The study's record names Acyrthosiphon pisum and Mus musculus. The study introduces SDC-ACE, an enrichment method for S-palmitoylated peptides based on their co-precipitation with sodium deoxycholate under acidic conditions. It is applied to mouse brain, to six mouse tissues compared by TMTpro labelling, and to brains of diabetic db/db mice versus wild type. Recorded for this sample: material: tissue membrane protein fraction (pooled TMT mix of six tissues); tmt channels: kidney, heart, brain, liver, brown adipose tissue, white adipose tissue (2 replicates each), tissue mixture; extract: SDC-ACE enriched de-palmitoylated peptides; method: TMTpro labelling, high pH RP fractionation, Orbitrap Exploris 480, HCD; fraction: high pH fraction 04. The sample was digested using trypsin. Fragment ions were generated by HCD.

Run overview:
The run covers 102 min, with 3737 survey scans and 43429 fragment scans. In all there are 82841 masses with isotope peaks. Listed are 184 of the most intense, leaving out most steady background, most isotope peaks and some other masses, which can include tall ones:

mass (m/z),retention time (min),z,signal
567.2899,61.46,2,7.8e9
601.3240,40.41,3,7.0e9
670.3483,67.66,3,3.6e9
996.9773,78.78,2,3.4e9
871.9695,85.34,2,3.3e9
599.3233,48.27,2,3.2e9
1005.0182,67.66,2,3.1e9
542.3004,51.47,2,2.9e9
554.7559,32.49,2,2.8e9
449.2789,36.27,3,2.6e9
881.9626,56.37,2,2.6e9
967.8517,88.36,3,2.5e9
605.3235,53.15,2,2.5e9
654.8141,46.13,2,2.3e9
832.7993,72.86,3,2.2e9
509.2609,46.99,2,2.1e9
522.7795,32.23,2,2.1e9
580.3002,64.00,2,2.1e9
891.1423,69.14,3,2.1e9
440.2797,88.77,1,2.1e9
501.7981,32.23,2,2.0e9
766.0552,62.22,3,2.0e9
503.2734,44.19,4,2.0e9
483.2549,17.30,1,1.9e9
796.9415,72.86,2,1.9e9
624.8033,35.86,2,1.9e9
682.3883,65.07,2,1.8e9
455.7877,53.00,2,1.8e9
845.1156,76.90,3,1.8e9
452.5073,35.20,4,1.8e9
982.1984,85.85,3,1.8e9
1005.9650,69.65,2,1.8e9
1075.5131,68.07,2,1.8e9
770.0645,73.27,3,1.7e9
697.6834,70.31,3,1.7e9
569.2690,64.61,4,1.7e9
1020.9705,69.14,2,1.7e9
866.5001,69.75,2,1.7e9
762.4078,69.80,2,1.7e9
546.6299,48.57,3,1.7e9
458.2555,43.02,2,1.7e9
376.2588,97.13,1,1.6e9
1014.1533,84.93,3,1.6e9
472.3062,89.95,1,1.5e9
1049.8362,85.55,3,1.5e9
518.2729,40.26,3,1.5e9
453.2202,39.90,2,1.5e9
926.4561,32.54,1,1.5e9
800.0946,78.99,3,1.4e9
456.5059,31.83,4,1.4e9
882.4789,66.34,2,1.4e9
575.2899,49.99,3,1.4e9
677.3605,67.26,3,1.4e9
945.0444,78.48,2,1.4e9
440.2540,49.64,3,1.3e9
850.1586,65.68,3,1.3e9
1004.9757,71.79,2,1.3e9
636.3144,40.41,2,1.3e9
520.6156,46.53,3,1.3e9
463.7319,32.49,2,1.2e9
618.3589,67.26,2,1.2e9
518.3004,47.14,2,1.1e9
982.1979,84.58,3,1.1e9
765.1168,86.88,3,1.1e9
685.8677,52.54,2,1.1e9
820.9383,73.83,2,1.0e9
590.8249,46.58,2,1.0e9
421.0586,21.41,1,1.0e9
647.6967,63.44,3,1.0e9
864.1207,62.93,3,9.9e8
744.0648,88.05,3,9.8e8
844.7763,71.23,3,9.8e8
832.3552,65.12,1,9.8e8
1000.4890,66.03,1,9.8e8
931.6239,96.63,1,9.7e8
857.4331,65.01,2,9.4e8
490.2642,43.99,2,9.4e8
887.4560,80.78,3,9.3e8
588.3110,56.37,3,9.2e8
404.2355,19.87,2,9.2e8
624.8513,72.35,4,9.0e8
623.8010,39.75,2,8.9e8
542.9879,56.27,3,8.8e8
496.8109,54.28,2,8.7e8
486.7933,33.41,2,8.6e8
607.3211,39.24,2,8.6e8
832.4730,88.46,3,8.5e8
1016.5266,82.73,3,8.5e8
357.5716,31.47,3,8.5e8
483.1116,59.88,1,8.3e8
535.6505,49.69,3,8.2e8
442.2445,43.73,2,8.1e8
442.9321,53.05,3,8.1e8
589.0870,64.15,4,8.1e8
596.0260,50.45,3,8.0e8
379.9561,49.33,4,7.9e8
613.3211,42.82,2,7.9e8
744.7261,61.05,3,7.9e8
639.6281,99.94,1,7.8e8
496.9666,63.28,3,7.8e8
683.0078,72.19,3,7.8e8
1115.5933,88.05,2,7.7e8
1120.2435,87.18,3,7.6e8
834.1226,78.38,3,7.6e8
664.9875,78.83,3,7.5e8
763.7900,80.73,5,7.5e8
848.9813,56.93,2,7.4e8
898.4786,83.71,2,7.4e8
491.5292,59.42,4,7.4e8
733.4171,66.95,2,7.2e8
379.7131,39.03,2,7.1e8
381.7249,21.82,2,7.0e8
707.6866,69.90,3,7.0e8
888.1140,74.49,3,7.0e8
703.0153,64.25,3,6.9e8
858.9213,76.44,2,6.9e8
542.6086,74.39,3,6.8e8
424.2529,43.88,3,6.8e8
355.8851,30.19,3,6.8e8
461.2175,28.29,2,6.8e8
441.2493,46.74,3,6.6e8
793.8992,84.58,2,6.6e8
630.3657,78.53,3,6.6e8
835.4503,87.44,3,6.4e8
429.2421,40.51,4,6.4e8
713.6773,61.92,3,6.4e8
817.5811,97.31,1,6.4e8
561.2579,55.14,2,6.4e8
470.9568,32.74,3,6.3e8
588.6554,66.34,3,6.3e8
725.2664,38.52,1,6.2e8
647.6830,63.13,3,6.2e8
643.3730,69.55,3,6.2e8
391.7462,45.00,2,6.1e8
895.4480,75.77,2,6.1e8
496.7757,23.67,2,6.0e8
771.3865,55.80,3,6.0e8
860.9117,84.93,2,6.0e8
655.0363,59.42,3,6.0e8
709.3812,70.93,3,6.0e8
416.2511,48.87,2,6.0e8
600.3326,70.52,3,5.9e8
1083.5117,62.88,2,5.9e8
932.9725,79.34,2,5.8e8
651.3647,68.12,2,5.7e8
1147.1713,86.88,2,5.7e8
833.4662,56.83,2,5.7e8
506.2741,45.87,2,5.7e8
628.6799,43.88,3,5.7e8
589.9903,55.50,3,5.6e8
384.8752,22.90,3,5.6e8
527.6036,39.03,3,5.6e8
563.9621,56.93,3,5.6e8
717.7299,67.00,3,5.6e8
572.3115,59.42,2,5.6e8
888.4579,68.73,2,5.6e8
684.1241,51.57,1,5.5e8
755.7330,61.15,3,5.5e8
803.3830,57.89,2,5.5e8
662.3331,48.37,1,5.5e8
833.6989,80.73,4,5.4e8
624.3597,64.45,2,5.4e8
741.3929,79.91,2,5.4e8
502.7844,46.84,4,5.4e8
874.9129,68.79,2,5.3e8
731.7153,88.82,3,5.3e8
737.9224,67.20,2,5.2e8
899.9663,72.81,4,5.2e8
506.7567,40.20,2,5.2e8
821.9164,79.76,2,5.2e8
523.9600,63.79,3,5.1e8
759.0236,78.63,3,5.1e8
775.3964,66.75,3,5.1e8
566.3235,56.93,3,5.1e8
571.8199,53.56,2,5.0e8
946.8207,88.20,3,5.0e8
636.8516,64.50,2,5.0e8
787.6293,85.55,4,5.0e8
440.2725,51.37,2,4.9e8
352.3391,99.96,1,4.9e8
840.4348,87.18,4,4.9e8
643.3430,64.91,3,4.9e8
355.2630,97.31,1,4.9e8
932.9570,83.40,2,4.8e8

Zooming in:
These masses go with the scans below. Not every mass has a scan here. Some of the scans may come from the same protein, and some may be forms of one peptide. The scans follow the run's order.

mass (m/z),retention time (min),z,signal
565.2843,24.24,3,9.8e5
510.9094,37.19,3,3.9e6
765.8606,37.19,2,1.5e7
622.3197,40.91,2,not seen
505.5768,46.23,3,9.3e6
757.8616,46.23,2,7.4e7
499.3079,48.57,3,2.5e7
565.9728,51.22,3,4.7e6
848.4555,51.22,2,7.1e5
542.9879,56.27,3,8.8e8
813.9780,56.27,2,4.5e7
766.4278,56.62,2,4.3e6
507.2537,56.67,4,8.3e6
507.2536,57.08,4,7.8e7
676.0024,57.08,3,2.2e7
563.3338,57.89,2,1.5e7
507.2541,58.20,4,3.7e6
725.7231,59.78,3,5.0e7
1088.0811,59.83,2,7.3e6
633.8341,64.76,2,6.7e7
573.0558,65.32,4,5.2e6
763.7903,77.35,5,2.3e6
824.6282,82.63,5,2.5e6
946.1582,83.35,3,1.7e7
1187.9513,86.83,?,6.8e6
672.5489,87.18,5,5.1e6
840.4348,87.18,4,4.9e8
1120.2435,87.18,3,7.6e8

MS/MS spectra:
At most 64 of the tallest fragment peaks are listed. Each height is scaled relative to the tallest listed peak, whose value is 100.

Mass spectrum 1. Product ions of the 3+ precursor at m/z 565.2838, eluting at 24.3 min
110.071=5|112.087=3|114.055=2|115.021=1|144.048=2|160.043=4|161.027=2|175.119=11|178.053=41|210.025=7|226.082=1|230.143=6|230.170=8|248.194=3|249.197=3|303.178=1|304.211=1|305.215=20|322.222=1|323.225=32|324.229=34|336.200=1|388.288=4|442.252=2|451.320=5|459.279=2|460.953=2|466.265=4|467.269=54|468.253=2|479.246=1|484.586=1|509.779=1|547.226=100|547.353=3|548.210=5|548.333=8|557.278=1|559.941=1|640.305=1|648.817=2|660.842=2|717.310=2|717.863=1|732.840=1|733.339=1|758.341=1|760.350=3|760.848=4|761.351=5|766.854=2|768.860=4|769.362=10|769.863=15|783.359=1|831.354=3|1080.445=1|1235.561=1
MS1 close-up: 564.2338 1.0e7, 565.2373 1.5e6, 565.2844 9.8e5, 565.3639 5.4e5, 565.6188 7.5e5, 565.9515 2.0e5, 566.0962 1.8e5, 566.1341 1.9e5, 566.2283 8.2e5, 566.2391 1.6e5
Proposed sequence: (+42.01)-AENGK(+304.21)NC(+57.02)DQRR
Est. probability: 90%
From: Vacuole membrane protein 1 (Vmp1, Q99KU0)
Peak identities: 305.215 -> whole tag | 175.119 -> y(1) | 230.143 -> y(3)(2+) | 831.354 -> y(6)-17 | 112.087 -> immonium R-17 | 459.279 -> y(3) | 442.252 -> y(3)-17 | 114.055 -> b(1) | 717.310 -> y(5)-17 | 660.842 -> y(8)-17(2+) | 1235.561 -> b(8) | 557.278 -> y(4)-17 | 484.586 -> y(9)(3+) | 717.863 -> y(9)-17(2+)

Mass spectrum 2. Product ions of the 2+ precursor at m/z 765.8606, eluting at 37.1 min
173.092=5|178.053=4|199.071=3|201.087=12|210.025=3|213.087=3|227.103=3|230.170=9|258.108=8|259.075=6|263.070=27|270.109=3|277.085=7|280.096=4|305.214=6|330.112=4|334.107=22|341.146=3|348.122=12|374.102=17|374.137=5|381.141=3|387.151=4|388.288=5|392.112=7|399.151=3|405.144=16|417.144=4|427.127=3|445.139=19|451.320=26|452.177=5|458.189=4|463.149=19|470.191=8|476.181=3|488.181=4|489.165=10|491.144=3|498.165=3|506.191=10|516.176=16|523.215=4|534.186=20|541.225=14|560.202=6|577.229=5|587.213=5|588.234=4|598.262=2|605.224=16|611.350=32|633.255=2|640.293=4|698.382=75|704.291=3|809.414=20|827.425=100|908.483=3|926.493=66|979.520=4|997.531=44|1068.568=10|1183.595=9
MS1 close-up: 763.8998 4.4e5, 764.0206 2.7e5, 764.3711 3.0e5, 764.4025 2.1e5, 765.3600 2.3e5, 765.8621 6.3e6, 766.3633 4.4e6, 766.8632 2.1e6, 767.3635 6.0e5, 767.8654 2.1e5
Proposed sequence: AEM(+15.99)DAAVESC(+57.02)K(+304.21)
Est. probability: 99%
From: Methylmalonate-semialdehyde/malonate-semialdehyde dehydrogenase [acylating], mitochondrial (Aldh6a1, Q9EQ20)
Peak identities: 827.425 -> y(4) | 698.382 -> y(3) | 926.493 -> y(5) | 997.531 -> y(6) | 611.350 -> y(2) | 263.070 -> M(+15.99)D internal | 451.320 -> y(1) | 334.107 -> M(+15.99)DA internal | 534.186 -> b(5) | 809.414 -> y(4)-18 | 463.149 -> b(4) | 445.139 -> b(4)-18 | 374.102 -> EM(+15.99)D-18 internal | 605.224 -> b(6) | 516.176 -> b(5)-18 | 405.144 -> M(+15.99)DAA internal | 541.225 -> b(6)-64 | 201.087 -> b(2) | 348.122 -> b(3) | 1068.568 -> y(7) | 506.191 -> a(5) | 1183.595 -> y(8) | 258.108 -> DAA internal | 470.191 -> b(5)-64 | 277.085 -> EM(+15.99) internal | 392.112 -> EM(+15.99)D internal | 259.075 -> EM(+15.99)-18 internal | 305.214 -> whole tag | 587.213 -> b(6)-18 | 173.092 -> a(2) | 577.229 -> a(6) | 330.112 -> b(3)-18 | 640.293 -> b(7)-64 | 979.520 -> y(6)-18 | 908.483 -> y(5)-18 | 476.181 -> VESC(+57.02) internal | 704.291 -> b(7) | 399.151 -> b(4)-64

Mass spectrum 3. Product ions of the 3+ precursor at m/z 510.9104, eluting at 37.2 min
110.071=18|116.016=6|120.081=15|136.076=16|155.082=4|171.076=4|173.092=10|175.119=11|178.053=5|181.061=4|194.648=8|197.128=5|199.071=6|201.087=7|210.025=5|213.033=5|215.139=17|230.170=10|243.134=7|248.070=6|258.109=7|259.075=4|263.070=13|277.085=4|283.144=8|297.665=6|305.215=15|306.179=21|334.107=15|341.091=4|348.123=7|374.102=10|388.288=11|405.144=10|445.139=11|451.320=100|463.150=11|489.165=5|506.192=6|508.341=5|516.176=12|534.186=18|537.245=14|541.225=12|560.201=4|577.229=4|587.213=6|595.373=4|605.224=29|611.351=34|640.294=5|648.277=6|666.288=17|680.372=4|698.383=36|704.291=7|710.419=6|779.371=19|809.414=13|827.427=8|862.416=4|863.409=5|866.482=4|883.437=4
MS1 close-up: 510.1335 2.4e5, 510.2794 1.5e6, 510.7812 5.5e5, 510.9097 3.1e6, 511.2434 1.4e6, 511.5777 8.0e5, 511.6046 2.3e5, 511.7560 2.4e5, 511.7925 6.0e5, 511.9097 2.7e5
Same neutral mass as scan 2, in a different charge state and at about the same time. Recurring here: that scan's b(4), b(5), b(6), b(7), y(1), y(2), y(3) and y(4).
Proposed sequence: AEM(+15.99)DAAVESC(+57.02)K(+304.21)
Est. probability: 99%
From: Methylmalonate-semialdehyde/malonate-semialdehyde dehydrogenase [acylating], mitochondrial (Aldh6a1, Q9EQ20)
Peak identities: 451.320 -> y(1) | 698.383 -> y(3) | 611.351 -> y(2) | 605.224 -> b(6) | 306.179 -> y(2)(2+) | 534.186 -> b(5) | 334.107 -> M(+15.99)DA internal | 305.215 -> whole tag | 809.414 -> y(4)-18 | 263.070 -> M(+15.99)D internal | 541.225 -> b(6)-64 | 516.176 -> b(5)-18 | 445.139 -> b(4)-18 | 463.150 -> b(4) | 405.144 -> M(+15.99)DAA internal | 173.092 -> a(2) | 827.427 -> y(4) | 201.087 -> b(2) | 704.291 -> b(7) | 348.123 -> b(3) | 258.109 -> DAA internal | 297.665 -> y(2)-17(2+) | 587.213 -> b(6)-18 | 248.070 -> SC(+57.02) internal | 506.192 -> a(5) | 640.294 -> b(7)-64 | 259.075 -> EM(+15.99)-18 internal | 277.085 -> EM(+15.99) internal | 577.229 -> a(6) | 680.372 -> y(3)-18

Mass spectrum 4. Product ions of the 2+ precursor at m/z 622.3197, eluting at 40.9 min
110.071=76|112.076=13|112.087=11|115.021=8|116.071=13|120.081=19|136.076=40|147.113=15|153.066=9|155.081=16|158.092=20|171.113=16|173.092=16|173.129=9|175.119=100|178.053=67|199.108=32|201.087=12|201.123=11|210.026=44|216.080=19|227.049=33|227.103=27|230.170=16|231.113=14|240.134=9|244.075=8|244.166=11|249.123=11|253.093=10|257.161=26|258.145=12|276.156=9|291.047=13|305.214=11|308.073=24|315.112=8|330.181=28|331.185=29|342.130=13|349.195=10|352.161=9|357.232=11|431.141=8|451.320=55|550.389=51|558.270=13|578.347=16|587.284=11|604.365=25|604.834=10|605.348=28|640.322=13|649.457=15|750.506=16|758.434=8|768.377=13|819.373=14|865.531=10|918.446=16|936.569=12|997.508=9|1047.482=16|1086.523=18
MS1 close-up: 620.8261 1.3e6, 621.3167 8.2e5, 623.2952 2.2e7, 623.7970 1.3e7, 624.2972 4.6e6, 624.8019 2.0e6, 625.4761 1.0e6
Proposed sequence: C(+57.02)M(+15.99)ADTVVK(+304.21)
Est. probability: 90%
From: MICOS complex subunit Mic10 (Micos10, Q7TNS2)
Peak identities: 451.320 -> y(1) | 550.389 -> y(2) | 308.073 -> b(2) | 750.506 -> y(4) | 649.457 -> y(3) | 936.569 -> y(6) | 305.214 -> whole tag | 865.531 -> y(5) | 315.112 -> b(3)-64 | 244.075 -> b(2)-64

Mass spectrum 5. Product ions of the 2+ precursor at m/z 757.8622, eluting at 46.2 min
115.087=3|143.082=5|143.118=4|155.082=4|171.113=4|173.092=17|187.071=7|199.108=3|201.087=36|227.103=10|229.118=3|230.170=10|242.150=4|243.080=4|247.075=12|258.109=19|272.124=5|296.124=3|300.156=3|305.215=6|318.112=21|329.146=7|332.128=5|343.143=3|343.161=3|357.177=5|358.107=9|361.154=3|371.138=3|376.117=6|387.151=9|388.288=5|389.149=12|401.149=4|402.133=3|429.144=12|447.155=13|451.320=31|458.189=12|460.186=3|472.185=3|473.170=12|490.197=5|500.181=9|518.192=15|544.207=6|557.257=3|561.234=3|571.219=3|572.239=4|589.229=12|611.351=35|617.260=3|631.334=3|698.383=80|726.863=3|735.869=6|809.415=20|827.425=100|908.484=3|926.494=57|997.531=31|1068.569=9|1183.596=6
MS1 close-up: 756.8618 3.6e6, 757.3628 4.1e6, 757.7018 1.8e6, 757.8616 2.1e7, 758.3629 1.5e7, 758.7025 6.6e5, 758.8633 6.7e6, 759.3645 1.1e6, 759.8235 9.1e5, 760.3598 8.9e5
Against scan 2, this peptide measures about 16.00 Da lighter. Recurring here: that scan's y(1), y(2), y(3), y(4), y(5), y(6), y(7) and y(8). Moved by the same mass: scan 2's b(3) to 332.128, b(4) to 447.155, b(5) to 518.192, b(6) to 589.229.
Proposed sequence: AEMDAAVESC(+57.02)K(+304.21)
Est. probability: 99%
From: Methylmalonate-semialdehyde/malonate-semialdehyde dehydrogenase [acylating], mitochondrial (Aldh6a1, Q9EQ20)
Peak identities: 827.425 -> y(4) | 698.383 -> y(3) | 926.494 -> y(5) | 201.087 -> b(2) | 611.351 -> y(2) | 997.531 -> y(6) | 451.320 -> y(1) | 318.112 -> MDA internal | 809.415 -> y(4)-18 | 258.109 -> DAA internal | 173.092 -> a(2) | 518.192 -> b(5) | 447.155 -> b(4) | 589.229 -> b(6) | 389.149 -> MDAA internal | 247.075 -> MD internal | 429.144 -> b(4)-18 | 1068.569 -> y(7) | 500.181 -> b(5)-18 | 358.107 -> EMD-18 internal | 187.071 -> DA internal | 376.117 -> EMD internal | 1183.596 -> y(8) | 305.215 -> whole tag | 143.082 -> AA internal | 357.177 -> DAAV internal | 490.197 -> a(5) | 332.128 -> b(3) | 171.113 -> AV internal | 242.150 -> AAV internal | 143.118 -> AV-28 internal | 571.219 -> b(6)-18 | 561.234 -> a(6) | 229.118 -> VE internal | 115.087 -> AA-28 internal | 908.484 -> y(5)-18 | 300.156 -> AVE internal

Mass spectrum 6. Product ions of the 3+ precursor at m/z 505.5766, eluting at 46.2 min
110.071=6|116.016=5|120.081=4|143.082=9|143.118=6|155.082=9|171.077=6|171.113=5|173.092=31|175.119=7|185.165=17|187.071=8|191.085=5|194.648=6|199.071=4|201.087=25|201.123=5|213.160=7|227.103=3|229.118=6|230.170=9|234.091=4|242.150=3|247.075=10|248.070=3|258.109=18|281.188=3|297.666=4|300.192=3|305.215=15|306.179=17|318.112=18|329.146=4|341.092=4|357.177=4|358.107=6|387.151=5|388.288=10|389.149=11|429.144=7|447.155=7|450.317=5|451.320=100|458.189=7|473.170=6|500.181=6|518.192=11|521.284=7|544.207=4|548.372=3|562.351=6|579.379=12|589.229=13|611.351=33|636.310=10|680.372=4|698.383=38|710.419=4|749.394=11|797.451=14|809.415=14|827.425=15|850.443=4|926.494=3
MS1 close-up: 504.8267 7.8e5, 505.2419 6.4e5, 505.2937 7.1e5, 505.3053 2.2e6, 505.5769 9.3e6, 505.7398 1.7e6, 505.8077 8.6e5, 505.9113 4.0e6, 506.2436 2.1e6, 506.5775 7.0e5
The same neutral mass as scan 5, at another charge and at about the same time. Recurring here: that scan's b(4), b(5), b(6), y(1), y(2), y(3), y(4) and y(5).
Proposed sequence: AEMDAAVESC(+57.02)K(+304.21)
Est. probability: 99%
From: Methylmalonate-semialdehyde/malonate-semialdehyde dehydrogenase [acylating], mitochondrial (Aldh6a1, Q9EQ20)
Peak identities: 451.320 -> y(1) | 698.383 -> y(3) | 611.351 -> y(2) | 173.092 -> a(2) | 201.087 -> b(2) | 318.112 -> MDA internal | 258.109 -> DAA internal | 306.179 -> y(2)(2+) | 827.425 -> y(4) | 305.215 -> whole tag | 809.415 -> y(4)-18 | 589.229 -> b(6) | 389.149 -> MDAA internal | 518.192 -> b(5) | 247.075 -> MD internal | 143.082 -> AA internal | 187.071 -> DA internal | 429.144 -> b(4)-18 | 447.155 -> b(4) | 500.181 -> b(5)-18 | 143.118 -> AV-28 internal | 229.118 -> VE internal | 201.123 -> VE-28 internal | 171.113 -> AV internal | 357.177 -> DAAV internal | 297.666 -> y(2)-17(2+) | 680.372 -> y(3)-18 | 248.070 -> SC(+57.02) internal | 926.494 -> y(5) | 242.150 -> AAV internal

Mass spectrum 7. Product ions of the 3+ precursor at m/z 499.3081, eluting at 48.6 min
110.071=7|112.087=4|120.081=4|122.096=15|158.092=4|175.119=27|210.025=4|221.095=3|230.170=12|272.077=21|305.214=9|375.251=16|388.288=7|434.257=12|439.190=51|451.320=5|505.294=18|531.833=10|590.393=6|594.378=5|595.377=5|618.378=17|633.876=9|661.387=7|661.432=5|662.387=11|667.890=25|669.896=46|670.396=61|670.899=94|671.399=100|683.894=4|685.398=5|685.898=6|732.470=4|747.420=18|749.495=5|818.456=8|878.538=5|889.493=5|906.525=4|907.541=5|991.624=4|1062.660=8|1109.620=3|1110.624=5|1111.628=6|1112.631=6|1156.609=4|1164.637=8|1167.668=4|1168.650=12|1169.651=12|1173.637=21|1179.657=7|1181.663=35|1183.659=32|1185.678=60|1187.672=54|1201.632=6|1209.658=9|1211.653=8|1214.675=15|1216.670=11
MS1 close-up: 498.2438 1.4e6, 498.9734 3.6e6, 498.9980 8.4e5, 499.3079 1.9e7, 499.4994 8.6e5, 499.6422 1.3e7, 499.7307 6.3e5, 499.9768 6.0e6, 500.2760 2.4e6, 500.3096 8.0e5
Proposed sequence: (+304.21)-EALEAAK(+304.21)R
Est. probability: 99%
From: Succinate--CoA ligase [GDP-forming] subunit beta, mitochondrial (Suclg2, Q9Z2I8)
Peak identities: 175.119 -> y(1) | 747.420 -> b(4) | 505.294 -> b(2) | 618.378 -> b(3) | 375.251 -> y(4)(2+) | 434.257 -> b(1) | 531.833 -> y(7)(2+) | 305.214 -> whole tag | 1062.660 -> y(7) | 818.456 -> b(5) | 889.493 -> b(6) | 878.538 -> y(5) | 661.432 -> y(3)-17 | 749.495 -> y(4) | 732.470 -> y(4)-17 | 112.087 -> immonium R-17 | 991.624 -> y(6) | 158.092 -> y(1)-17

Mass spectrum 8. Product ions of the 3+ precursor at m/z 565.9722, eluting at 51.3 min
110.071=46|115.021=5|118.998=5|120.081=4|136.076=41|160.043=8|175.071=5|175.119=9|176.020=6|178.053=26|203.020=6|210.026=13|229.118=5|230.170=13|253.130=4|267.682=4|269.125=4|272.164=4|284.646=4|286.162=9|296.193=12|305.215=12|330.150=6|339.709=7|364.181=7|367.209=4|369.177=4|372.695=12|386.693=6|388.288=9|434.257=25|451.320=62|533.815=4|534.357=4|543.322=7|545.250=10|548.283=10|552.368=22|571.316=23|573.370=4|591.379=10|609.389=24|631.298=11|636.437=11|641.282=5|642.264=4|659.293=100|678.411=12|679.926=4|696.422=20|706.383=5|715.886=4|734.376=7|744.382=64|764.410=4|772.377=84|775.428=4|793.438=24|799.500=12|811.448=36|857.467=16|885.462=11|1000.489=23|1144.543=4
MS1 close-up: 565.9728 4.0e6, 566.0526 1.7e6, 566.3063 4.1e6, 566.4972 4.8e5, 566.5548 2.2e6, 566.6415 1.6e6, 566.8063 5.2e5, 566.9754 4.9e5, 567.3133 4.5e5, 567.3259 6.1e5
Proposed sequence: ERVC(+57.02)NLIDSGTK(+304.21)
Est. probability: 99%
From: Methylmalonate-semialdehyde/malonate-semialdehyde dehydrogenase [acylating], mitochondrial (Aldh6a1, Q9EQ20)
Peak identities: 659.293 -> b(5) | 772.377 -> b(6) | 744.382 -> a(6) | 451.320 -> y(1) | 811.448 -> y(5) | 609.389 -> y(3) | 793.438 -> y(5)-18 | 1000.489 -> b(8) | 552.368 -> y(2) | 696.422 -> y(4) | 857.467 -> a(7) | 296.193 -> y(3)-18(2+) | 305.215 -> whole tag | 678.411 -> y(4)-18 | 885.462 -> b(7) | 631.298 -> a(5) | 545.250 -> b(4) | 591.379 -> y(3)-18 | 339.709 -> y(4)-18(2+) | 386.693 -> b(6)(2+) | 330.150 -> b(5)(2+) | 229.118 -> ID internal | 641.282 -> b(5)-18 | 642.264 -> b(5)-17 | 269.125 -> b(2)-17 | 534.357 -> y(2)-18 | 267.682 -> y(2)-18(2+) | 1144.543 -> b(10) | 367.209 -> b(3)-18

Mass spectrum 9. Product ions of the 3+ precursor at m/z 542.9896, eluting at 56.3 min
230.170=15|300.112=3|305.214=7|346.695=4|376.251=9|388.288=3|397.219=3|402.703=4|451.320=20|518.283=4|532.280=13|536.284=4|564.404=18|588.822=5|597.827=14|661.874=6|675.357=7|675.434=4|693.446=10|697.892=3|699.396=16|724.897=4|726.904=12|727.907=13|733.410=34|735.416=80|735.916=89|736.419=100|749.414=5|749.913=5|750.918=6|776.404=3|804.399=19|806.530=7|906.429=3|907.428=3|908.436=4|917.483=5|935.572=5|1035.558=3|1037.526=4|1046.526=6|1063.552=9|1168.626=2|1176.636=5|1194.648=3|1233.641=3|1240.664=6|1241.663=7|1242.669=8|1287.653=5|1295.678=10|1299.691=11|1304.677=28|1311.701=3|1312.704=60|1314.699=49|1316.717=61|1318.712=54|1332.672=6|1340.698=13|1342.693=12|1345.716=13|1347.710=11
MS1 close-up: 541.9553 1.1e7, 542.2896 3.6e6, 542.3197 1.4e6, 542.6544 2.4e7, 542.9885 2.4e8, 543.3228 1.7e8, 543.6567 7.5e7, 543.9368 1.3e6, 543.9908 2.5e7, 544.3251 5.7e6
Proposed sequence: (+304.21)-AC(+57.02)RELELK(+304.21)
Est. probability: 99%
From: Succinate--CoA ligase [GDP-forming] subunit beta, mitochondrial (Suclg2, Q9Z2I8)
Peak identities: 451.320 -> y(1) | 804.399 -> b(4)-17 | 564.404 -> y(2) | 532.280 -> b(6)(2+) | 693.446 -> y(3) | 1063.552 -> b(6) | 376.251 -> b(1) | 675.357 -> b(3)-17 | 806.530 -> y(4) | 305.214 -> whole tag | 1046.526 -> b(6)-17 | 588.822 -> b(7)(2+) | 917.483 -> b(5)-17 | 1176.636 -> b(7) | 935.572 -> y(5) | 536.284 -> b(2) | 402.703 -> b(4)-17(2+) | 346.695 -> b(3)(2+) | 675.434 -> y(3)-18 | 1035.558 -> a(6)

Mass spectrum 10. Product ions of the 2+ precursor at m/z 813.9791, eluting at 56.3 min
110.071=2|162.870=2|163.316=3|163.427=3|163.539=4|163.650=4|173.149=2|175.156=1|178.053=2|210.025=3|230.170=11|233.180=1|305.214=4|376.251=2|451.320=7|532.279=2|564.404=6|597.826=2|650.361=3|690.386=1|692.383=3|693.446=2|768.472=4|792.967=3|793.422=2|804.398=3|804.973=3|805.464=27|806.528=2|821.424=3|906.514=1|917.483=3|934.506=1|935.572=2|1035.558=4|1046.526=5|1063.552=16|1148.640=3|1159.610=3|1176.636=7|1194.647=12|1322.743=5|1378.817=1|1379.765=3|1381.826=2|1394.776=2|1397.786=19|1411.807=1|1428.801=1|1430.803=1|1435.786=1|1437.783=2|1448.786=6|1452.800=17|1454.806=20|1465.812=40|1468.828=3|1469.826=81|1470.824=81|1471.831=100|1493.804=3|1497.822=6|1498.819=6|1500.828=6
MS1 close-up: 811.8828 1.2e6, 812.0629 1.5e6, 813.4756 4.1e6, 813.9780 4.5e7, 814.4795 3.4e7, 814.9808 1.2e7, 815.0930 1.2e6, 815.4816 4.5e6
Same neutral mass as scan 9, in a different charge state and at about the same time. Recurring here: that scan's b(6), b(6)(2+), b(7), y(1), y(2), y(3), y(4) and y(5).
Proposed sequence: (+304.21)-AC(+57.02)RELELK(+304.21)
Est. probability: 99%
From: Succinate--CoA ligase [GDP-forming] subunit beta, mitochondrial (Suclg2, Q9Z2I8)
Peak identities: 805.464 -> precursor-17(2+) | 1063.552 -> b(6) | 1176.636 -> b(7) | 451.320 -> y(1) | 564.404 -> y(2) | 1046.526 -> b(6)-17 | 305.214 -> whole tag | 1035.558 -> a(6) | 692.383 -> b(3) | 1148.640 -> a(7) | 804.973 -> precursor-18(2+) | 821.424 -> b(4) | 1159.610 -> b(7)-17 | 804.398 -> b(4)-17 | 917.483 -> b(5)-17 | 806.528 -> y(4) | 376.251 -> b(1) | 693.446 -> y(3) | 935.572 -> y(5) | 532.279 -> b(6)(2+) | 906.514 -> a(5) | 934.506 -> b(5)

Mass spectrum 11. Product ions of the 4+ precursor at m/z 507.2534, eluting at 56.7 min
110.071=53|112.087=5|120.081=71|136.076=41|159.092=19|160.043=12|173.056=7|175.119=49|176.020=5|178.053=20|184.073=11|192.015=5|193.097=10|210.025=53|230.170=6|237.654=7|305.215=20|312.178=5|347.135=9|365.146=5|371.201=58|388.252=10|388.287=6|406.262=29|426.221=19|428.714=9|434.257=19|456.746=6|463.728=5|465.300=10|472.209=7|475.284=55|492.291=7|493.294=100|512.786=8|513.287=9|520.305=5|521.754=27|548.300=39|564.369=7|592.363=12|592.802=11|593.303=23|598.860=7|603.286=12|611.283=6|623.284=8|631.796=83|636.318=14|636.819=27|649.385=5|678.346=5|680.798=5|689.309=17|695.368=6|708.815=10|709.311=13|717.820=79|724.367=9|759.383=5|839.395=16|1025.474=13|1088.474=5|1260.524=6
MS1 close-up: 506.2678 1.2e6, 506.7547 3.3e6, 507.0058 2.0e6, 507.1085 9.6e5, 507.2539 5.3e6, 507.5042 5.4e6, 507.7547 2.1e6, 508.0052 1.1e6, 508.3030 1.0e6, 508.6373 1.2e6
Proposed sequence: (+304.21)-TSVGDGYWDLRC(+57.02)HR
Est. probability: 99%
From: Diacylglycerol O-acyltransferase 1 (Dgat1, Q9Z2A7)
Peak identities: 493.294 -> b(2) | 631.796 -> y(9)(2+) | 717.820 -> y(11)(2+) | 371.201 -> y(5)(2+) | 475.284 -> b(2)-18 | 110.071 -> immonium H | 175.119 -> y(1) | 136.076 -> immonium Y | 406.262 -> b(1) | 521.754 -> y(7)(2+) | 305.215 -> whole tag | 159.092 -> immonium W | 689.309 -> y(10)(2+) | 839.395 -> y(6)-17 | 709.311 -> y(11)-17(2+) | 1025.474 -> y(7)-17 | 592.363 -> b(3) | 603.286 -> y(8)(2+) | 465.300 -> a(2) | 708.815 -> y(11)-18(2+) | 724.367 -> y(5)-17 | 428.714 -> y(6)(2+) | 623.284 -> y(9)-17(2+) | 564.369 -> a(3) | 173.056 -> GD internal | 472.209 -> y(3) | 611.283 -> y(4)-17 | 649.385 -> b(4) | 112.087 -> immonium R-17 | 680.798 -> y(10)-17(2+) | 312.178 -> y(2)

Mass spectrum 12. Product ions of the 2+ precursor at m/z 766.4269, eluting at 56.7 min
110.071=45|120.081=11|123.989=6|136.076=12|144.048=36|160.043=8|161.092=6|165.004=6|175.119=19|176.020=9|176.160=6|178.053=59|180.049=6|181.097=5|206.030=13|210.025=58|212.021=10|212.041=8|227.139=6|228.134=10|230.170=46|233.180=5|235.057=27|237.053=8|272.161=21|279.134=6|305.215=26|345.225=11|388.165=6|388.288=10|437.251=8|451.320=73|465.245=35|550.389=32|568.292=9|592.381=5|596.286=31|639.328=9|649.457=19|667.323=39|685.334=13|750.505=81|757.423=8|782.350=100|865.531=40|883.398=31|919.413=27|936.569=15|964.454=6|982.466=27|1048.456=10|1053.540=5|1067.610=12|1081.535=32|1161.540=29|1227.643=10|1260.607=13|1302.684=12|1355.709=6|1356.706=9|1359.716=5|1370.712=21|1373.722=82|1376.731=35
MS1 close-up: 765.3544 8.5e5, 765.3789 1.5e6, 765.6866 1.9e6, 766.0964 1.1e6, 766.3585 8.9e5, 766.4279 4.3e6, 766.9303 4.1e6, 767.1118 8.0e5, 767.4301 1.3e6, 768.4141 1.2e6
Against scan 4, the neutral mass is about 288.21 Da heavier. The peaks in common include scan 4's y(1), y(2), y(3), y(4), y(5) and y(6). Moved by the same mass: that scan's b(2) to 596.286.
Proposed sequence: (+304.21)-C(+57.02)MADTVVK(+304.21)
Est. probability: 99%
From: MICOS complex subunit Mic10 (Micos10, Q7TNS2)
Peak identities: 782.350 -> b(4) | 750.505 -> y(4) | 451.320 -> y(1) | 865.531 -> y(5) | 667.323 -> b(3) | 465.245 -> b(1) | 1081.535 -> b(7) | 550.389 -> y(2) | 883.398 -> b(5) | 596.286 -> b(2) | 982.466 -> b(6) | 305.215 -> whole tag | 649.457 -> y(3) | 936.569 -> y(6) | 1067.610 -> y(7) | 639.328 -> a(3) | 568.292 -> a(2) | 757.423 -> precursor-18(2+) | 437.251 -> a(1) | 964.454 -> b(6)-18 | 1053.540 -> a(7)

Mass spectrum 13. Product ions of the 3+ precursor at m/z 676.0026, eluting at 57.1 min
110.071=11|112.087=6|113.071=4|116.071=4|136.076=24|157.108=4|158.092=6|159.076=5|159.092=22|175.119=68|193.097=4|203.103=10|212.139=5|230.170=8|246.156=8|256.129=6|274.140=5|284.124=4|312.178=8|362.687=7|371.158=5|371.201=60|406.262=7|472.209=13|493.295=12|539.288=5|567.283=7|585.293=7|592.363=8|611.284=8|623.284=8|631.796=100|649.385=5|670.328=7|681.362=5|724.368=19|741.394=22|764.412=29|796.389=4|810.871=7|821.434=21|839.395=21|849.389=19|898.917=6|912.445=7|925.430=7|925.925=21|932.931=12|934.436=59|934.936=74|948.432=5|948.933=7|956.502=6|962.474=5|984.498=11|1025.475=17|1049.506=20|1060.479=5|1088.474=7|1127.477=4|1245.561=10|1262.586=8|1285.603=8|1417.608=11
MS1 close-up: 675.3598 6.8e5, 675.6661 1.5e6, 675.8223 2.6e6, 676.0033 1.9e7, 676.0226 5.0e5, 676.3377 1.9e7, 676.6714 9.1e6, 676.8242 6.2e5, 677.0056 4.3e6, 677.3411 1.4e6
The same neutral mass as scan 11, in a different charge state and at about the same time. Recurring here: that scan's b(2), b(3), b(4), y(1), y(2), y(3), y(5)(2+) and y(9)(2+).
Proposed sequence: (+304.21)-TSVGDGYWDLRC(+57.02)HR
Est. probability: 99%
From: Diacylglycerol O-acyltransferase 1 (Dgat1, Q9Z2A7)
Peak identities: 631.796 -> y(9)(2+) | 175.119 -> y(1) | 371.201 -> y(5)(2+) | 764.412 -> b(5) | 136.076 -> immonium Y | 159.092 -> immonium W | 741.394 -> y(5) | 821.434 -> b(6) | 839.395 -> y(6)-17 | 724.368 -> y(5)-17 | 1025.475 -> y(7)-17 | 472.209 -> y(3) | 493.295 -> b(2) | 984.498 -> b(7) | 110.071 -> immonium H | 1417.608 -> y(11)-17 | 1245.561 -> y(9)-17 | 1285.603 -> b(9) | 623.284 -> y(9)-17(2+) | 1262.586 -> y(9) | 592.363 -> b(3) | 611.284 -> y(4)-17 | 312.178 -> y(2) | 810.871 -> y(13)(2+) | 567.283 -> LRC(+57.02)H internal | 670.328 -> precursor-17(3+) | 362.687 -> y(5)-17(2+) | 406.262 -> b(1) | 112.087 -> immonium R-17 | 956.502 -> a(7) | 158.092 -> y(1)-17 | 649.385 -> b(4) | 157.108 -> y(1)-18

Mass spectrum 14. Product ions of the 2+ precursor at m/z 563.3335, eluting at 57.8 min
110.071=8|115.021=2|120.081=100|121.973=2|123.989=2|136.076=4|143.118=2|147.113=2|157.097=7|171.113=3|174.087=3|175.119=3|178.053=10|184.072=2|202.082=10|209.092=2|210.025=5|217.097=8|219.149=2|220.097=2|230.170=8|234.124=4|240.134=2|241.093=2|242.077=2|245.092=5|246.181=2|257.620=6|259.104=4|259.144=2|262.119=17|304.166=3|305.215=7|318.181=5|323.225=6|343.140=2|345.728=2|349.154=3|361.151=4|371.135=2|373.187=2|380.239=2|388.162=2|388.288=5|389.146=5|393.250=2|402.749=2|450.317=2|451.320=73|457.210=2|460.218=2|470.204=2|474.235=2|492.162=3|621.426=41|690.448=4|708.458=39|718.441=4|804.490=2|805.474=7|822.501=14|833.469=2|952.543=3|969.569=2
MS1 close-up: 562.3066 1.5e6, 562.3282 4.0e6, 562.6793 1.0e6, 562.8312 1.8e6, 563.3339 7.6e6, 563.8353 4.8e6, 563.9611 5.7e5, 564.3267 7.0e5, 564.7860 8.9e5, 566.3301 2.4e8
Proposed sequence: GVFNSGLK(+304.21)
Est. probability: 98%
From: Succinate--CoA ligase [GDP-forming] subunit beta, mitochondrial (Suclg2, Q9Z2I8)
Peak identities: 120.081 -> immonium F | 451.320 -> y(1) | 621.426 -> y(3) | 708.458 -> y(4) | 262.119 -> FN internal | 822.501 -> y(5) | 202.082 -> NS internal | 805.474 -> y(5)-17 | 305.215 -> whole tag | 157.097 -> b(2) | 234.124 -> FN-28 internal | 259.104 -> NSG internal | 690.448 -> y(4)-18 | 304.166 -> b(3) | 174.087 -> NS-28 internal | 952.543 -> y(6)-17 | 171.113 -> GL internal | 969.569 -> y(6) | 143.118 -> GL-28 internal | 345.728 -> y(4)-18(2+) | 804.490 -> y(5)-18 | 402.749 -> y(5)-18(2+) | 241.093 -> NSG-18 internal | 184.072 -> NS-18 internal

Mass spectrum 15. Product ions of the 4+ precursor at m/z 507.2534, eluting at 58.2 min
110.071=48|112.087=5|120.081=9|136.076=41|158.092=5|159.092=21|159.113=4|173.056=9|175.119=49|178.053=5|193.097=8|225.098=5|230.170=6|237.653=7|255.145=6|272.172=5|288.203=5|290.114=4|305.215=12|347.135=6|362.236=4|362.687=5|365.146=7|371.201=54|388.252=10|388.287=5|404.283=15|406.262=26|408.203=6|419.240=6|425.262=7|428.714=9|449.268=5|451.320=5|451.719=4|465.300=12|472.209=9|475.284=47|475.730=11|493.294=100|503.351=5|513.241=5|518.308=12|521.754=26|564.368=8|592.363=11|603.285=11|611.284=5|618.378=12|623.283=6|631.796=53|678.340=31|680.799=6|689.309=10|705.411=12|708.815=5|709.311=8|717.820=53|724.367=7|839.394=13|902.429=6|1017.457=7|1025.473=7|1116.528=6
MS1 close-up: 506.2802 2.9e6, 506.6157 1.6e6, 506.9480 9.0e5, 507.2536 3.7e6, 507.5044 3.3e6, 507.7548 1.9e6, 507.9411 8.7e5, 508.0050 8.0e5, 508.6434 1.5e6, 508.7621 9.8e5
The same precursor as scan 11, but 2 min later. Shared peaks include scan 11's y(3), y(5)(2+), y(6)(2+), y(7)(2+), y(8)(2+), y(9)(2+), y(10)(2+) and y(11)(2+).
Proposed sequence: (+304.21)-TSVGDGYWDLRC(+57.02)HR
Est. probability: 99%
From: Diacylglycerol O-acyltransferase 1 (Dgat1, Q9Z2A7)
Peak identities: 493.294 -> b(2) | 371.201 -> y(5)(2+) | 631.796 -> y(9)(2+) | 717.820 -> y(11)(2+) | 175.119 -> y(1) | 110.071 -> immonium H | 475.284 -> b(2)-18 | 136.076 -> immonium Y | 406.262 -> b(1) | 521.754 -> y(7)(2+) | 159.092 -> immonium W | 839.394 -> y(6)-17 | 465.300 -> a(2) | 305.215 -> whole tag | 592.363 -> b(3) | 603.285 -> y(8)(2+) | 689.309 -> y(10)(2+) | 173.056 -> GD internal | 472.209 -> y(3) | 428.714 -> y(6)(2+) | 709.311 -> y(11)-17(2+) | 564.368 -> a(3) | 1025.473 -> y(7)-17 | 724.367 -> y(5)-17 | 623.283 -> y(9)-17(2+) | 680.799 -> y(10)-17(2+) | 611.284 -> y(4)-17 | 513.241 -> y(7)-17(2+) | 112.087 -> immonium R-17 | 362.687 -> y(5)-17(2+) | 158.092 -> y(1)-17 | 708.815 -> y(11)-18(2+)

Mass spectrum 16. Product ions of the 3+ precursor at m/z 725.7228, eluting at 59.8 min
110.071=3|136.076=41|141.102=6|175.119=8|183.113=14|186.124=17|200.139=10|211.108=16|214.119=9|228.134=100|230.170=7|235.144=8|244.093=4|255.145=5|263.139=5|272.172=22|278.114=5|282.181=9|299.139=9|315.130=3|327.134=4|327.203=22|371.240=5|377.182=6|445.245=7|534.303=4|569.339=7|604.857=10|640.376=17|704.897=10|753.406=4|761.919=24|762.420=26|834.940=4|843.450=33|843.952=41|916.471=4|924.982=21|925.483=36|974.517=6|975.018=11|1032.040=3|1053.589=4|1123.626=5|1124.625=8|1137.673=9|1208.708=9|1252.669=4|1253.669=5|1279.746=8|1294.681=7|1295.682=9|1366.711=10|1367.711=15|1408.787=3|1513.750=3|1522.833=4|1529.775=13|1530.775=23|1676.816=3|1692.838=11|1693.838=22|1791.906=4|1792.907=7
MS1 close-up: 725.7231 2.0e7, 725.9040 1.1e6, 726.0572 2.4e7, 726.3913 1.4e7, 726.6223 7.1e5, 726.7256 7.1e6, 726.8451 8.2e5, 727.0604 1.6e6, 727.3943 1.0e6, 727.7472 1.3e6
Proposed sequence: INVYYNEAAGNK(+304.21)YVPR
Est. probability: 99%
From: Tubulin beta-2A chain (Tubb2a, Q7TMM9)
Peak identities: 228.134 -> b(2) | 843.952 -> y(12)(2+) 13C | 136.076 -> immonium Y | 925.483 -> y(13)(2+) 13C | 843.450 -> y(12)(2+) | 762.420 -> y(11)(2+) 13C | 761.919 -> y(11)(2+) | 272.172 -> y(2) | 327.203 -> b(3) | 924.982 -> y(13)(2+) | 186.124 -> y(3)(2+) | 640.376 -> y(9)(2+) | 211.108 -> b(2)-17 | 975.018 -> y(14)(2+) 13C | 704.897 -> y(10)(2+) | 604.857 -> y(8)(2+) | 200.139 -> a(2) | 214.119 -> NV internal | 1137.673 -> y(7) | 1208.708 -> y(8) | 299.139 -> YY-28 internal | 1279.746 -> y(9) | 235.144 -> VY-28 internal | 175.119 -> y(1) | 569.339 -> y(7)(2+) | 974.517 -> y(14)(2+) | 377.182 -> NVY internal | 255.145 -> y(2)-17 | 263.139 -> VY internal | 371.240 -> y(3) | 278.114 -> YN internal | 534.303 -> y(4) | 244.093 -> NE internal | 1522.833 -> y(11) | 327.134 -> YY internal | 753.406 -> y(11)-17(2+) | 916.471 -> y(13)-17(2+) | 834.940 -> y(12)-17(2+) | 315.130 -> NEA internal | 1408.787 -> y(10)

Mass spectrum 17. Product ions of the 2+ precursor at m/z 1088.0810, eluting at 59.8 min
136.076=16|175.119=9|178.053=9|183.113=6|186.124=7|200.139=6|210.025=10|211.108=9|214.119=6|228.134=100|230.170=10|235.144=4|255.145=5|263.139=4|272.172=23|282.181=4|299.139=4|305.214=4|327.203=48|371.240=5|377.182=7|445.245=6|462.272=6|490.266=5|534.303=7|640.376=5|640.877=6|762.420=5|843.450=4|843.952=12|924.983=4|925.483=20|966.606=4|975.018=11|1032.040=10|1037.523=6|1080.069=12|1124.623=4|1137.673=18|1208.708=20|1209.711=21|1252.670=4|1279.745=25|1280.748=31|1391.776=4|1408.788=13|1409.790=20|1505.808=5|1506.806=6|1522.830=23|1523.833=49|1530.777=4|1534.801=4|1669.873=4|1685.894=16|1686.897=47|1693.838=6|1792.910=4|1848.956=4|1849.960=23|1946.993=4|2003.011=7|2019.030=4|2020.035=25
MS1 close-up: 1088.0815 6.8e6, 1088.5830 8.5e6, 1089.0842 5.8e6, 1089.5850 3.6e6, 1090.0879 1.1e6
The same neutral mass as scan 16, in a different charge state and at about the same time. The peaks in common include scan 16's y(7), y(8), y(9), y(9)(2+), y(10), y(11), y(12)(2+) and y(13)(2+).
Proposed sequence: INVYYNEAAGNK(+304.21)YVPR
Est. probability: 99%
From: Tubulin beta-2A chain (Tubb2a, Q7TMM9)
Peak identities: 228.134 -> b(2) | 327.203 -> b(3) | 1280.748 -> y(9) 13C | 1279.745 -> y(9) | 1522.830 -> y(11) | 272.172 -> y(2) | 1209.711 -> y(8) 13C | 1409.790 -> y(10) 13C | 1208.708 -> y(8) | 1137.673 -> y(7) | 1685.894 -> y(12) | 136.076 -> immonium Y | 1408.788 -> y(10) | 211.108 -> b(2)-17 | 175.119 -> y(1) | 377.182 -> NVY internal | 186.124 -> NV-28 internal | 534.303 -> y(4) | 214.119 -> NV internal | 640.877 -> y(9)(2+) 13C | 1506.806 -> y(11)-17 13C | 462.272 -> a(4) | 200.139 -> a(2) | 371.240 -> y(3) | 640.376 -> y(9)(2+) | 490.266 -> b(4) | 1505.808 -> y(11)-17 | 255.145 -> y(2)-17 | 966.606 -> y(5) | 924.983 -> y(13)(2+) | 1848.956 -> y(13) | 263.139 -> VY internal | 305.214 -> whole tag | 235.144 -> VY-28 internal | 843.450 -> y(12)(2+)

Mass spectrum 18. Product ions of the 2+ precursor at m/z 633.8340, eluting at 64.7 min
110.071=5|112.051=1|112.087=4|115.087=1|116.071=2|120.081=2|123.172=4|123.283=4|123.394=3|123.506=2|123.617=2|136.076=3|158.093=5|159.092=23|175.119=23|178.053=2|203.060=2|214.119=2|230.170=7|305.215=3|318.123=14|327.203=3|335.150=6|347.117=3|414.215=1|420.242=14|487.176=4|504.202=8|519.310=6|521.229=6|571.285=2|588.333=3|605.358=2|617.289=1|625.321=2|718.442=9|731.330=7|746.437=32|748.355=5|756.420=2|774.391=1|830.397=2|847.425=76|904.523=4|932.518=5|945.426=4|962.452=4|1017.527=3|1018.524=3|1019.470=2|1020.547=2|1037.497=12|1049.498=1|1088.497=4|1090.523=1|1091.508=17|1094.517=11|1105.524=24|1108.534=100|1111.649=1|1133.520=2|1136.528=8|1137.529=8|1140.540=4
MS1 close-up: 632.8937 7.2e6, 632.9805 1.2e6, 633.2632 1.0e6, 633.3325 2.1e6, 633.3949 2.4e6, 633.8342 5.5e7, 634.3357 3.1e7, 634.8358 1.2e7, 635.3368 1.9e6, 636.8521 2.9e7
Proposed sequence: (+304.21)-DVNLWC(+57.02)R
Est. probability: 98%
From: Diacylglycerol O-acyltransferase 1 (Dgat1, Q9Z2A7)
Peak identities: 847.425 -> y(6) | 746.437 -> b(4) | 175.119 -> y(1) | 159.092 -> immonium W | 318.123 -> y(2)-17 | 420.242 -> b(1) | 718.442 -> a(4) | 504.202 -> y(3)-17 | 731.330 -> y(5)-17 | 521.229 -> y(3) | 519.310 -> b(2) | 335.150 -> y(2) | 932.518 -> b(5) | 748.355 -> y(5) | 158.093 -> y(1)-17 | 904.523 -> a(5) | 112.087 -> immonium R-17 | 327.203 -> VNL internal | 305.215 -> whole tag | 347.117 -> WC(+57.02) internal | 214.119 -> VN internal | 625.321 -> precursor-17(2+) | 830.397 -> y(6)-17 | 605.358 -> a(3) | 414.215 -> NLW internal | 617.289 -> y(4)-17

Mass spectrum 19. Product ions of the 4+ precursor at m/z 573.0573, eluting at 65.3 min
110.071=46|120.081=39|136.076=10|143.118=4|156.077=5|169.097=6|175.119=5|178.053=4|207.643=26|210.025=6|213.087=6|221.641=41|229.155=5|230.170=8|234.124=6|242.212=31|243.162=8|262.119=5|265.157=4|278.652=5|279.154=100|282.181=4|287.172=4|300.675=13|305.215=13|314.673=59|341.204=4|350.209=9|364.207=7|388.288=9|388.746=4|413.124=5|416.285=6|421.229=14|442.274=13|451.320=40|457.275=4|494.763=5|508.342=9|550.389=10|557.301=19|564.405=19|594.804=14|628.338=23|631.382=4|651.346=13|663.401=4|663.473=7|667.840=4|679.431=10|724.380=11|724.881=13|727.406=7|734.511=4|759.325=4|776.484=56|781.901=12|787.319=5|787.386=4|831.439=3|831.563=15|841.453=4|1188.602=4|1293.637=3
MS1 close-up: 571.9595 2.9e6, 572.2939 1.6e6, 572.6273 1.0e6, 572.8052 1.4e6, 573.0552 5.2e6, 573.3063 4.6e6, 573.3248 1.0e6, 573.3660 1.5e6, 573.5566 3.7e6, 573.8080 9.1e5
Proposed sequence: (+304.21)-HDAVNFIC(+57.02)DHPDIK(+304.21)
Est. probability: 99%
From: Methylmalonate-semialdehyde/malonate-semialdehyde dehydrogenase [acylating], mitochondrial (Aldh6a1, Q9EQ20)
Peak identities: 279.154 -> b(2)(2+) | 314.673 -> b(3)(2+) | 776.484 -> y(4) | 110.071 -> immonium H | 221.641 -> b(1)(2+) | 451.320 -> y(1) | 120.081 -> immonium F | 628.338 -> b(3) | 564.405 -> y(2) | 557.301 -> b(2) | 594.804 -> y(7)(2+) | 421.229 -> b(5)(2+) | 724.881 -> y(9)(2+) | 651.346 -> y(8)(2+) | 305.215 -> whole tag | 442.274 -> b(1) | 781.901 -> y(10)(2+) | 679.431 -> y(3) | 364.207 -> b(4)(2+) | 727.406 -> b(4) | 234.124 -> NF-28 internal | 213.087 -> PD internal | 413.124 -> C(+57.02)DH internal | 262.119 -> NF internal | 494.763 -> b(6)(2+) | 388.746 -> y(4)(2+) | 841.453 -> b(5) | 457.275 -> y(5)(2+) | 1188.602 -> y(7) | 831.439 -> y(11)(2+)

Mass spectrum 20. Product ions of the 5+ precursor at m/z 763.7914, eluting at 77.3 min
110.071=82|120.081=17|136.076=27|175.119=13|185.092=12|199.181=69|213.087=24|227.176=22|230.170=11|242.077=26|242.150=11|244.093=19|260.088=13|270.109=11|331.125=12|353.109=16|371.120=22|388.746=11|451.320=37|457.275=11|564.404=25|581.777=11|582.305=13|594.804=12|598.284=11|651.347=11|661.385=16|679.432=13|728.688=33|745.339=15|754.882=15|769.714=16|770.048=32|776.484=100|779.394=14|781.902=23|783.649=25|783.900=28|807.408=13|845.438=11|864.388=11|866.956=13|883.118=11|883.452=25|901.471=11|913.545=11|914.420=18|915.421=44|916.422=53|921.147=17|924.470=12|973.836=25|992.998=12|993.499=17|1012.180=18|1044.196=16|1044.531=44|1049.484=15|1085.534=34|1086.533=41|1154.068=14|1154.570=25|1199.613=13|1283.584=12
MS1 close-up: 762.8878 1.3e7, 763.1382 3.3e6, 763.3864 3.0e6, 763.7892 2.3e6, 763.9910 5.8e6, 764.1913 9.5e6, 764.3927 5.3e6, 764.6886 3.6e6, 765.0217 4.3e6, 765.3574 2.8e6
Compared with scan 19, this peptide measures about 1525.72 Da heavier. The peaks in common include that scan's y(2), y(3), y(4), y(4)(2+), y(5)(2+), y(7)(2+), y(8)(2+) and y(10)(2+).
Proposed sequence: LLQDSGAPDGTLNIIHGQHDAVNFIC(+57.02)DHPDIK(+304.21)
Est. probability: 99%
From: Methylmalonate-semialdehyde/malonate-semialdehyde dehydrogenase [acylating], mitochondrial (Aldh6a1, Q9EQ20)
Peak identities: 776.484 -> y(4) | 110.071 -> immonium H | 199.181 -> a(2) | 1044.531 -> y(25)(3+) 13C | 451.320 -> y(1) | 1085.534 -> y(16)(2+) | 770.048 -> y(17)(3+) 13C | 242.077 -> DSG-18 internal | 883.452 -> y(20)(3+) 13C | 564.404 -> y(2) | 1154.570 -> y(17)(2+) 13C | 213.087 -> PD internal | 781.902 -> y(10)(2+) | 227.176 -> b(2) | 244.093 -> QD internal | 120.081 -> immonium F | 993.499 -> y(14)(2+) 13C | 769.714 -> y(17)(3+) | 1044.196 -> y(25)(3+) | 1154.068 -> y(17)(2+) | 807.408 -> y(18)(3+) | 866.956 -> y(12)(2+) | 260.088 -> DSG internal | 679.432 -> y(3) | 331.125 -> QDS internal | 924.470 -> y(13)(2+) | 594.804 -> y(7)(2+) | 992.998 -> y(14)(2+) | 185.092 -> PD-28 internal | 651.347 -> y(8)(2+) | 457.275 -> y(5)(2+) | 242.150 -> LQ internal | 913.545 -> y(5) | 598.284 -> PDGTLN internal | 270.109 -> PDG internal | 388.746 -> y(4)(2+) | 883.118 -> y(20)(3+)

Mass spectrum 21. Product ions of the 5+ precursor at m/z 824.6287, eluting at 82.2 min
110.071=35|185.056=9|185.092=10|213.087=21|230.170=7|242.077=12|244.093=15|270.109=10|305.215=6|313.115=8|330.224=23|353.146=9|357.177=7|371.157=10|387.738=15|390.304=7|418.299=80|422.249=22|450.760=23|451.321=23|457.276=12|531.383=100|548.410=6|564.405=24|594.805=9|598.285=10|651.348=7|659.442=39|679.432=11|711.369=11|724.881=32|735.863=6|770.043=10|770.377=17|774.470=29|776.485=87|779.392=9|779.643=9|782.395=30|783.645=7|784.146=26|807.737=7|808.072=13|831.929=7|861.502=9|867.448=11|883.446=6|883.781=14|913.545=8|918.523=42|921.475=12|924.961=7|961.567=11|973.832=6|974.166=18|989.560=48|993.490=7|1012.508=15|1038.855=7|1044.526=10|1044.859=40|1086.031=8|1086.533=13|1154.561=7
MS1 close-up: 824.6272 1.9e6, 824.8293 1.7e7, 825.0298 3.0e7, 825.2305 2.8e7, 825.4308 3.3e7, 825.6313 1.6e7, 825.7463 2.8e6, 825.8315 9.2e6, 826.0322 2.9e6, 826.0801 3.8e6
Against scan 20, this peptide measures about 304.19 Da heavier. Recurring here: scan 20's y(1), y(2), y(3), y(4), y(5), y(5)(2+), y(7)(2+) and y(8)(2+).
Proposed sequence: (+304.21)-LLQDSGAPDGTLNIIHGQHDAVNFIC(+57.02)DHPDIK(+304.21)
Est. probability: 90%
From: Methylmalonate-semialdehyde/malonate-semialdehyde dehydrogenase [acylating], mitochondrial (Aldh6a1, Q9EQ20)
Peak identities: 531.383 -> b(2) | 776.485 -> y(4) | 418.299 -> b(1) | 989.560 -> b(7) | 918.523 -> b(6) | 659.442 -> b(3) | 110.071 -> immonium H | 724.881 -> y(9)(2+) | 774.470 -> b(4) | 564.405 -> y(2) | 451.321 -> y(1) | 213.087 -> PD internal | 244.093 -> QD internal | 457.276 -> y(5)(2+) | 961.567 -> a(7) | 679.432 -> y(3) | 270.109 -> PDG internal | 598.285 -> PDGTLN internal | 371.157 -> PDGT internal | 185.092 -> PD-28 internal | 594.805 -> y(7)(2+) | 861.502 -> b(5) | 913.545 -> y(5) | 390.304 -> a(1) | 357.177 -> LQD internal | 651.348 -> y(8)(2+) | 305.215 -> whole tag

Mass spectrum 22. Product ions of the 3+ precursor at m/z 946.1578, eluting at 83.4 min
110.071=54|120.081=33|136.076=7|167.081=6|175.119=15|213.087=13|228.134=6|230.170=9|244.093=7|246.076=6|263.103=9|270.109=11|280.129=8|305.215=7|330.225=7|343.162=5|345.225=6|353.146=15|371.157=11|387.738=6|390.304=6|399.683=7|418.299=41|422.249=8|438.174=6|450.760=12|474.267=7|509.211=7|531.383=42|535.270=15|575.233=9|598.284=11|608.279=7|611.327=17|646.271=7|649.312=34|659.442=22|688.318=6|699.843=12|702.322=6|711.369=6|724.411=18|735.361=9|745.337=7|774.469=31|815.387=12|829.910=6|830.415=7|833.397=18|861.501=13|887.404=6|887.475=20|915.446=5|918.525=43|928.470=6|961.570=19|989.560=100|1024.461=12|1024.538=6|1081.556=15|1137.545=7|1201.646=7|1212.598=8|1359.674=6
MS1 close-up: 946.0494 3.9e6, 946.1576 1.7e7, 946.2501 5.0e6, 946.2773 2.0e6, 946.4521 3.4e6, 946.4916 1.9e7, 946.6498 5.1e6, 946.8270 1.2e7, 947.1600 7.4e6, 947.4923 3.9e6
Relative to scan 21, the neutral mass is about 1282.66 Da lighter. Recurring here: scan 21's b(1), b(2), b(3), b(4), b(5), b(6) and b(7).
Proposed sequence: (+304.21)-LLQDSGAPDGTLNIIHGQHDAVNF
Est. probability: 99%
From: Methylmalonate-semialdehyde/malonate-semialdehyde dehydrogenase [acylating], mitochondrial (Aldh6a1, Q9EQ20)
Peak identities: 989.560 -> b(7) | 110.071 -> immonium H | 918.525 -> b(6) | 531.383 -> b(2) | 418.299 -> b(1) | 120.081 -> immonium F | 774.469 -> b(4) | 659.442 -> b(3) | 961.570 -> a(7) | 213.087 -> PD internal | 861.501 -> b(5) | 1024.461 -> y(9) | 371.157 -> PDGT internal | 598.284 -> PDGTLN internal | 270.109 -> PDG internal | 263.103 -> y(2)-17 | 280.129 -> y(2) | 305.215 -> whole tag | 1201.646 -> b(9) | 1137.545 -> y(10) | 244.093 -> QD internal | 438.174 -> GQHD internal | 390.304 -> a(1) | 887.404 -> y(8) | 702.322 -> y(6) | 228.134 -> LN internal | 915.446 -> y(17)-18(2+)

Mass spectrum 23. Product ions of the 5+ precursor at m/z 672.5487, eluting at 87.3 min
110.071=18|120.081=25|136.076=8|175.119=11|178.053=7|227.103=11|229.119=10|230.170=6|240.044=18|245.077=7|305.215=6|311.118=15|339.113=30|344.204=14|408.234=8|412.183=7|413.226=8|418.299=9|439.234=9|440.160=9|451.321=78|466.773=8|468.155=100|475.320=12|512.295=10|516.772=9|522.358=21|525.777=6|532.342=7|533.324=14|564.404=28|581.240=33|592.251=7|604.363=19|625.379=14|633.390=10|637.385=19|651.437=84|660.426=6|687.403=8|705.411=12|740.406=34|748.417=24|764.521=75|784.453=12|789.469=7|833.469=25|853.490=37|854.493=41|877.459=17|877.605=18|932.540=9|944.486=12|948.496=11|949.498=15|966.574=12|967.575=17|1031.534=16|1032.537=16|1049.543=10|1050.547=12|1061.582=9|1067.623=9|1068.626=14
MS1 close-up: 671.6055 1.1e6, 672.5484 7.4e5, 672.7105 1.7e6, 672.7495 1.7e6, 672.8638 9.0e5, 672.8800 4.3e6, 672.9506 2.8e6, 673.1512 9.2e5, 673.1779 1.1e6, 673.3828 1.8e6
Proposed sequence: (+304.21)-IDATQVEVNPFGETPEGQVVC(+57.02)FDAK(+304.21)
Est. probability: 99%
From: Succinate--CoA ligase [GDP-forming] subunit beta, mitochondrial (Suclg2, Q9Z2I8)
Peak identities: 451.321 -> y(1) | 833.469 -> b(5) | 120.081 -> immonium F | 522.358 -> y(2) | 637.385 -> y(3) | 604.363 -> b(3) | 533.324 -> b(2) | 944.486 -> y(5) | 784.453 -> y(4) | 705.411 -> b(4) | 932.540 -> b(6) | 1061.582 -> b(7) | 418.299 -> b(1) | 687.403 -> b(4)-18 | 412.183 -> PEGQ internal | 305.215 -> whole tag

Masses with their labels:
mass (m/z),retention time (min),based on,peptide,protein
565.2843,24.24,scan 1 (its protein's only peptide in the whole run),(+42.01)-AENGK(+304.21)NC(+57.02)DQRR,Vmp1 (rests on one peptide)
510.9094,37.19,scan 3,AEM(+15.99)DAAVESC(+57.02)K(+304.21),Aldh6a1
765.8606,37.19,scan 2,AEM(+15.99)DAAVESC(+57.02)K(+304.21),Aldh6a1
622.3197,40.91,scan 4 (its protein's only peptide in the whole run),C(+57.02)M(+15.99)ADTVVK(+304.21),Micos10 (rests on one peptide)
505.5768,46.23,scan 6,AEMDAAVESC(+57.02)K(+304.21),Aldh6a1
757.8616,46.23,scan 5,AEMDAAVESC(+57.02)K(+304.21),Aldh6a1
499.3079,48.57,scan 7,(+304.21)-EALEAAK(+304.21)R,Suclg2
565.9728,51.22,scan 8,ERVC(+57.02)NLIDSGTK(+304.21),Aldh6a1
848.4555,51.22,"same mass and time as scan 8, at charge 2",ERVC(+57.02)NLIDSGTK(+304.21),Aldh6a1
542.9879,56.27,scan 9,(+304.21)-AC(+57.02)RELELK(+304.21),Suclg2
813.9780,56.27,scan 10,(+304.21)-AC(+57.02)RELELK(+304.21),Suclg2
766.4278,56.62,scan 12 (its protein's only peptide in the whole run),(+304.21)-C(+57.02)MADTVVK(+304.21),Micos10 (rests on one peptide)
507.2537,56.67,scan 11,(+304.21)-TSVGDGYWDLRC(+57.02)HR,Dgat1
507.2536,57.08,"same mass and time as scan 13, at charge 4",(+304.21)-TSVGDGYWDLRC(+57.02)HR,Dgat1
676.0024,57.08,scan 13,(+304.21)-TSVGDGYWDLRC(+57.02)HR,Dgat1
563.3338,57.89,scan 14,GVFNSGLK(+304.21),Suclg2
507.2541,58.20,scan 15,(+304.21)-TSVGDGYWDLRC(+57.02)HR,Dgat1
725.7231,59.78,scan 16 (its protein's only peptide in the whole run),INVYYNEAAGNK(+304.21)YVPR,Tubb2a (rests on one peptide)
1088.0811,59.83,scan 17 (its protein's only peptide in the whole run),INVYYNEAAGNK(+304.21)YVPR,Tubb2a (rests on one peptide)
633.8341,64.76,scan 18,(+304.21)-DVNLWC(+57.02)R,Dgat1
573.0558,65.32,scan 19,(+304.21)-HDAVNFIC(+57.02)DHPDIK(+304.21),Aldh6a1
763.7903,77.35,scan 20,LLQDSGAPDGTLNIIHGQHDAVNFIC(+57.02)DHPDIK(+304.21),Aldh6a1
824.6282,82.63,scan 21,(+304.21)-LLQDSGAPDGTLNIIHGQHDAVNFIC(+57.02)DHPDIK(+304.21),Aldh6a1
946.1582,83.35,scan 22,(+304.21)-LLQDSGAPDGTLNIIHGQHDAVNF,Aldh6a1
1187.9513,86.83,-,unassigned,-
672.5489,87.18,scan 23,(+304.21)-IDATQVEVNPFGETPEGQVVC(+57.02)FDAK(+304.21),Suclg2
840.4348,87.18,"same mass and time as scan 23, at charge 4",(+304.21)-IDATQVEVNPFGETPEGQVVC(+57.02)FDAK(+304.21),Suclg2
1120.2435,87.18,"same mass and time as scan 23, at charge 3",(+304.21)-IDATQVEVNPFGETPEGQVVC(+57.02)FDAK(+304.21),Suclg2

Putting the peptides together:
- Scans 2, 3, 5, 6, 8, 19, 20, 21 and 22: 5 peptides of Methylmalonate-semialdehyde/malonate-semialdehyde dehydrogenase [acylating], mitochondrial (Aldh6a1, Q9EQ20). These scans cover residues 77-87, 224-255 and 365-376 of its 535 residues.
- Scans 7, 9, 10, 14 and 23: 4 peptides of Succinate--CoA ligase [GDP-forming] subunit beta, mitochondrial (Suclg2, Q9Z2I8). These scans cover residues 68-75, 95-102, 236-260 and 380-387 of its 433 residues.
- Scans 11, 13, 15 and 18: 2 peptides of Diacylglycerol O-acyltransferase 1 (Dgat1, Q9Z2A7). These scans cover residues 66-79 and 222-228 of its 498 residues.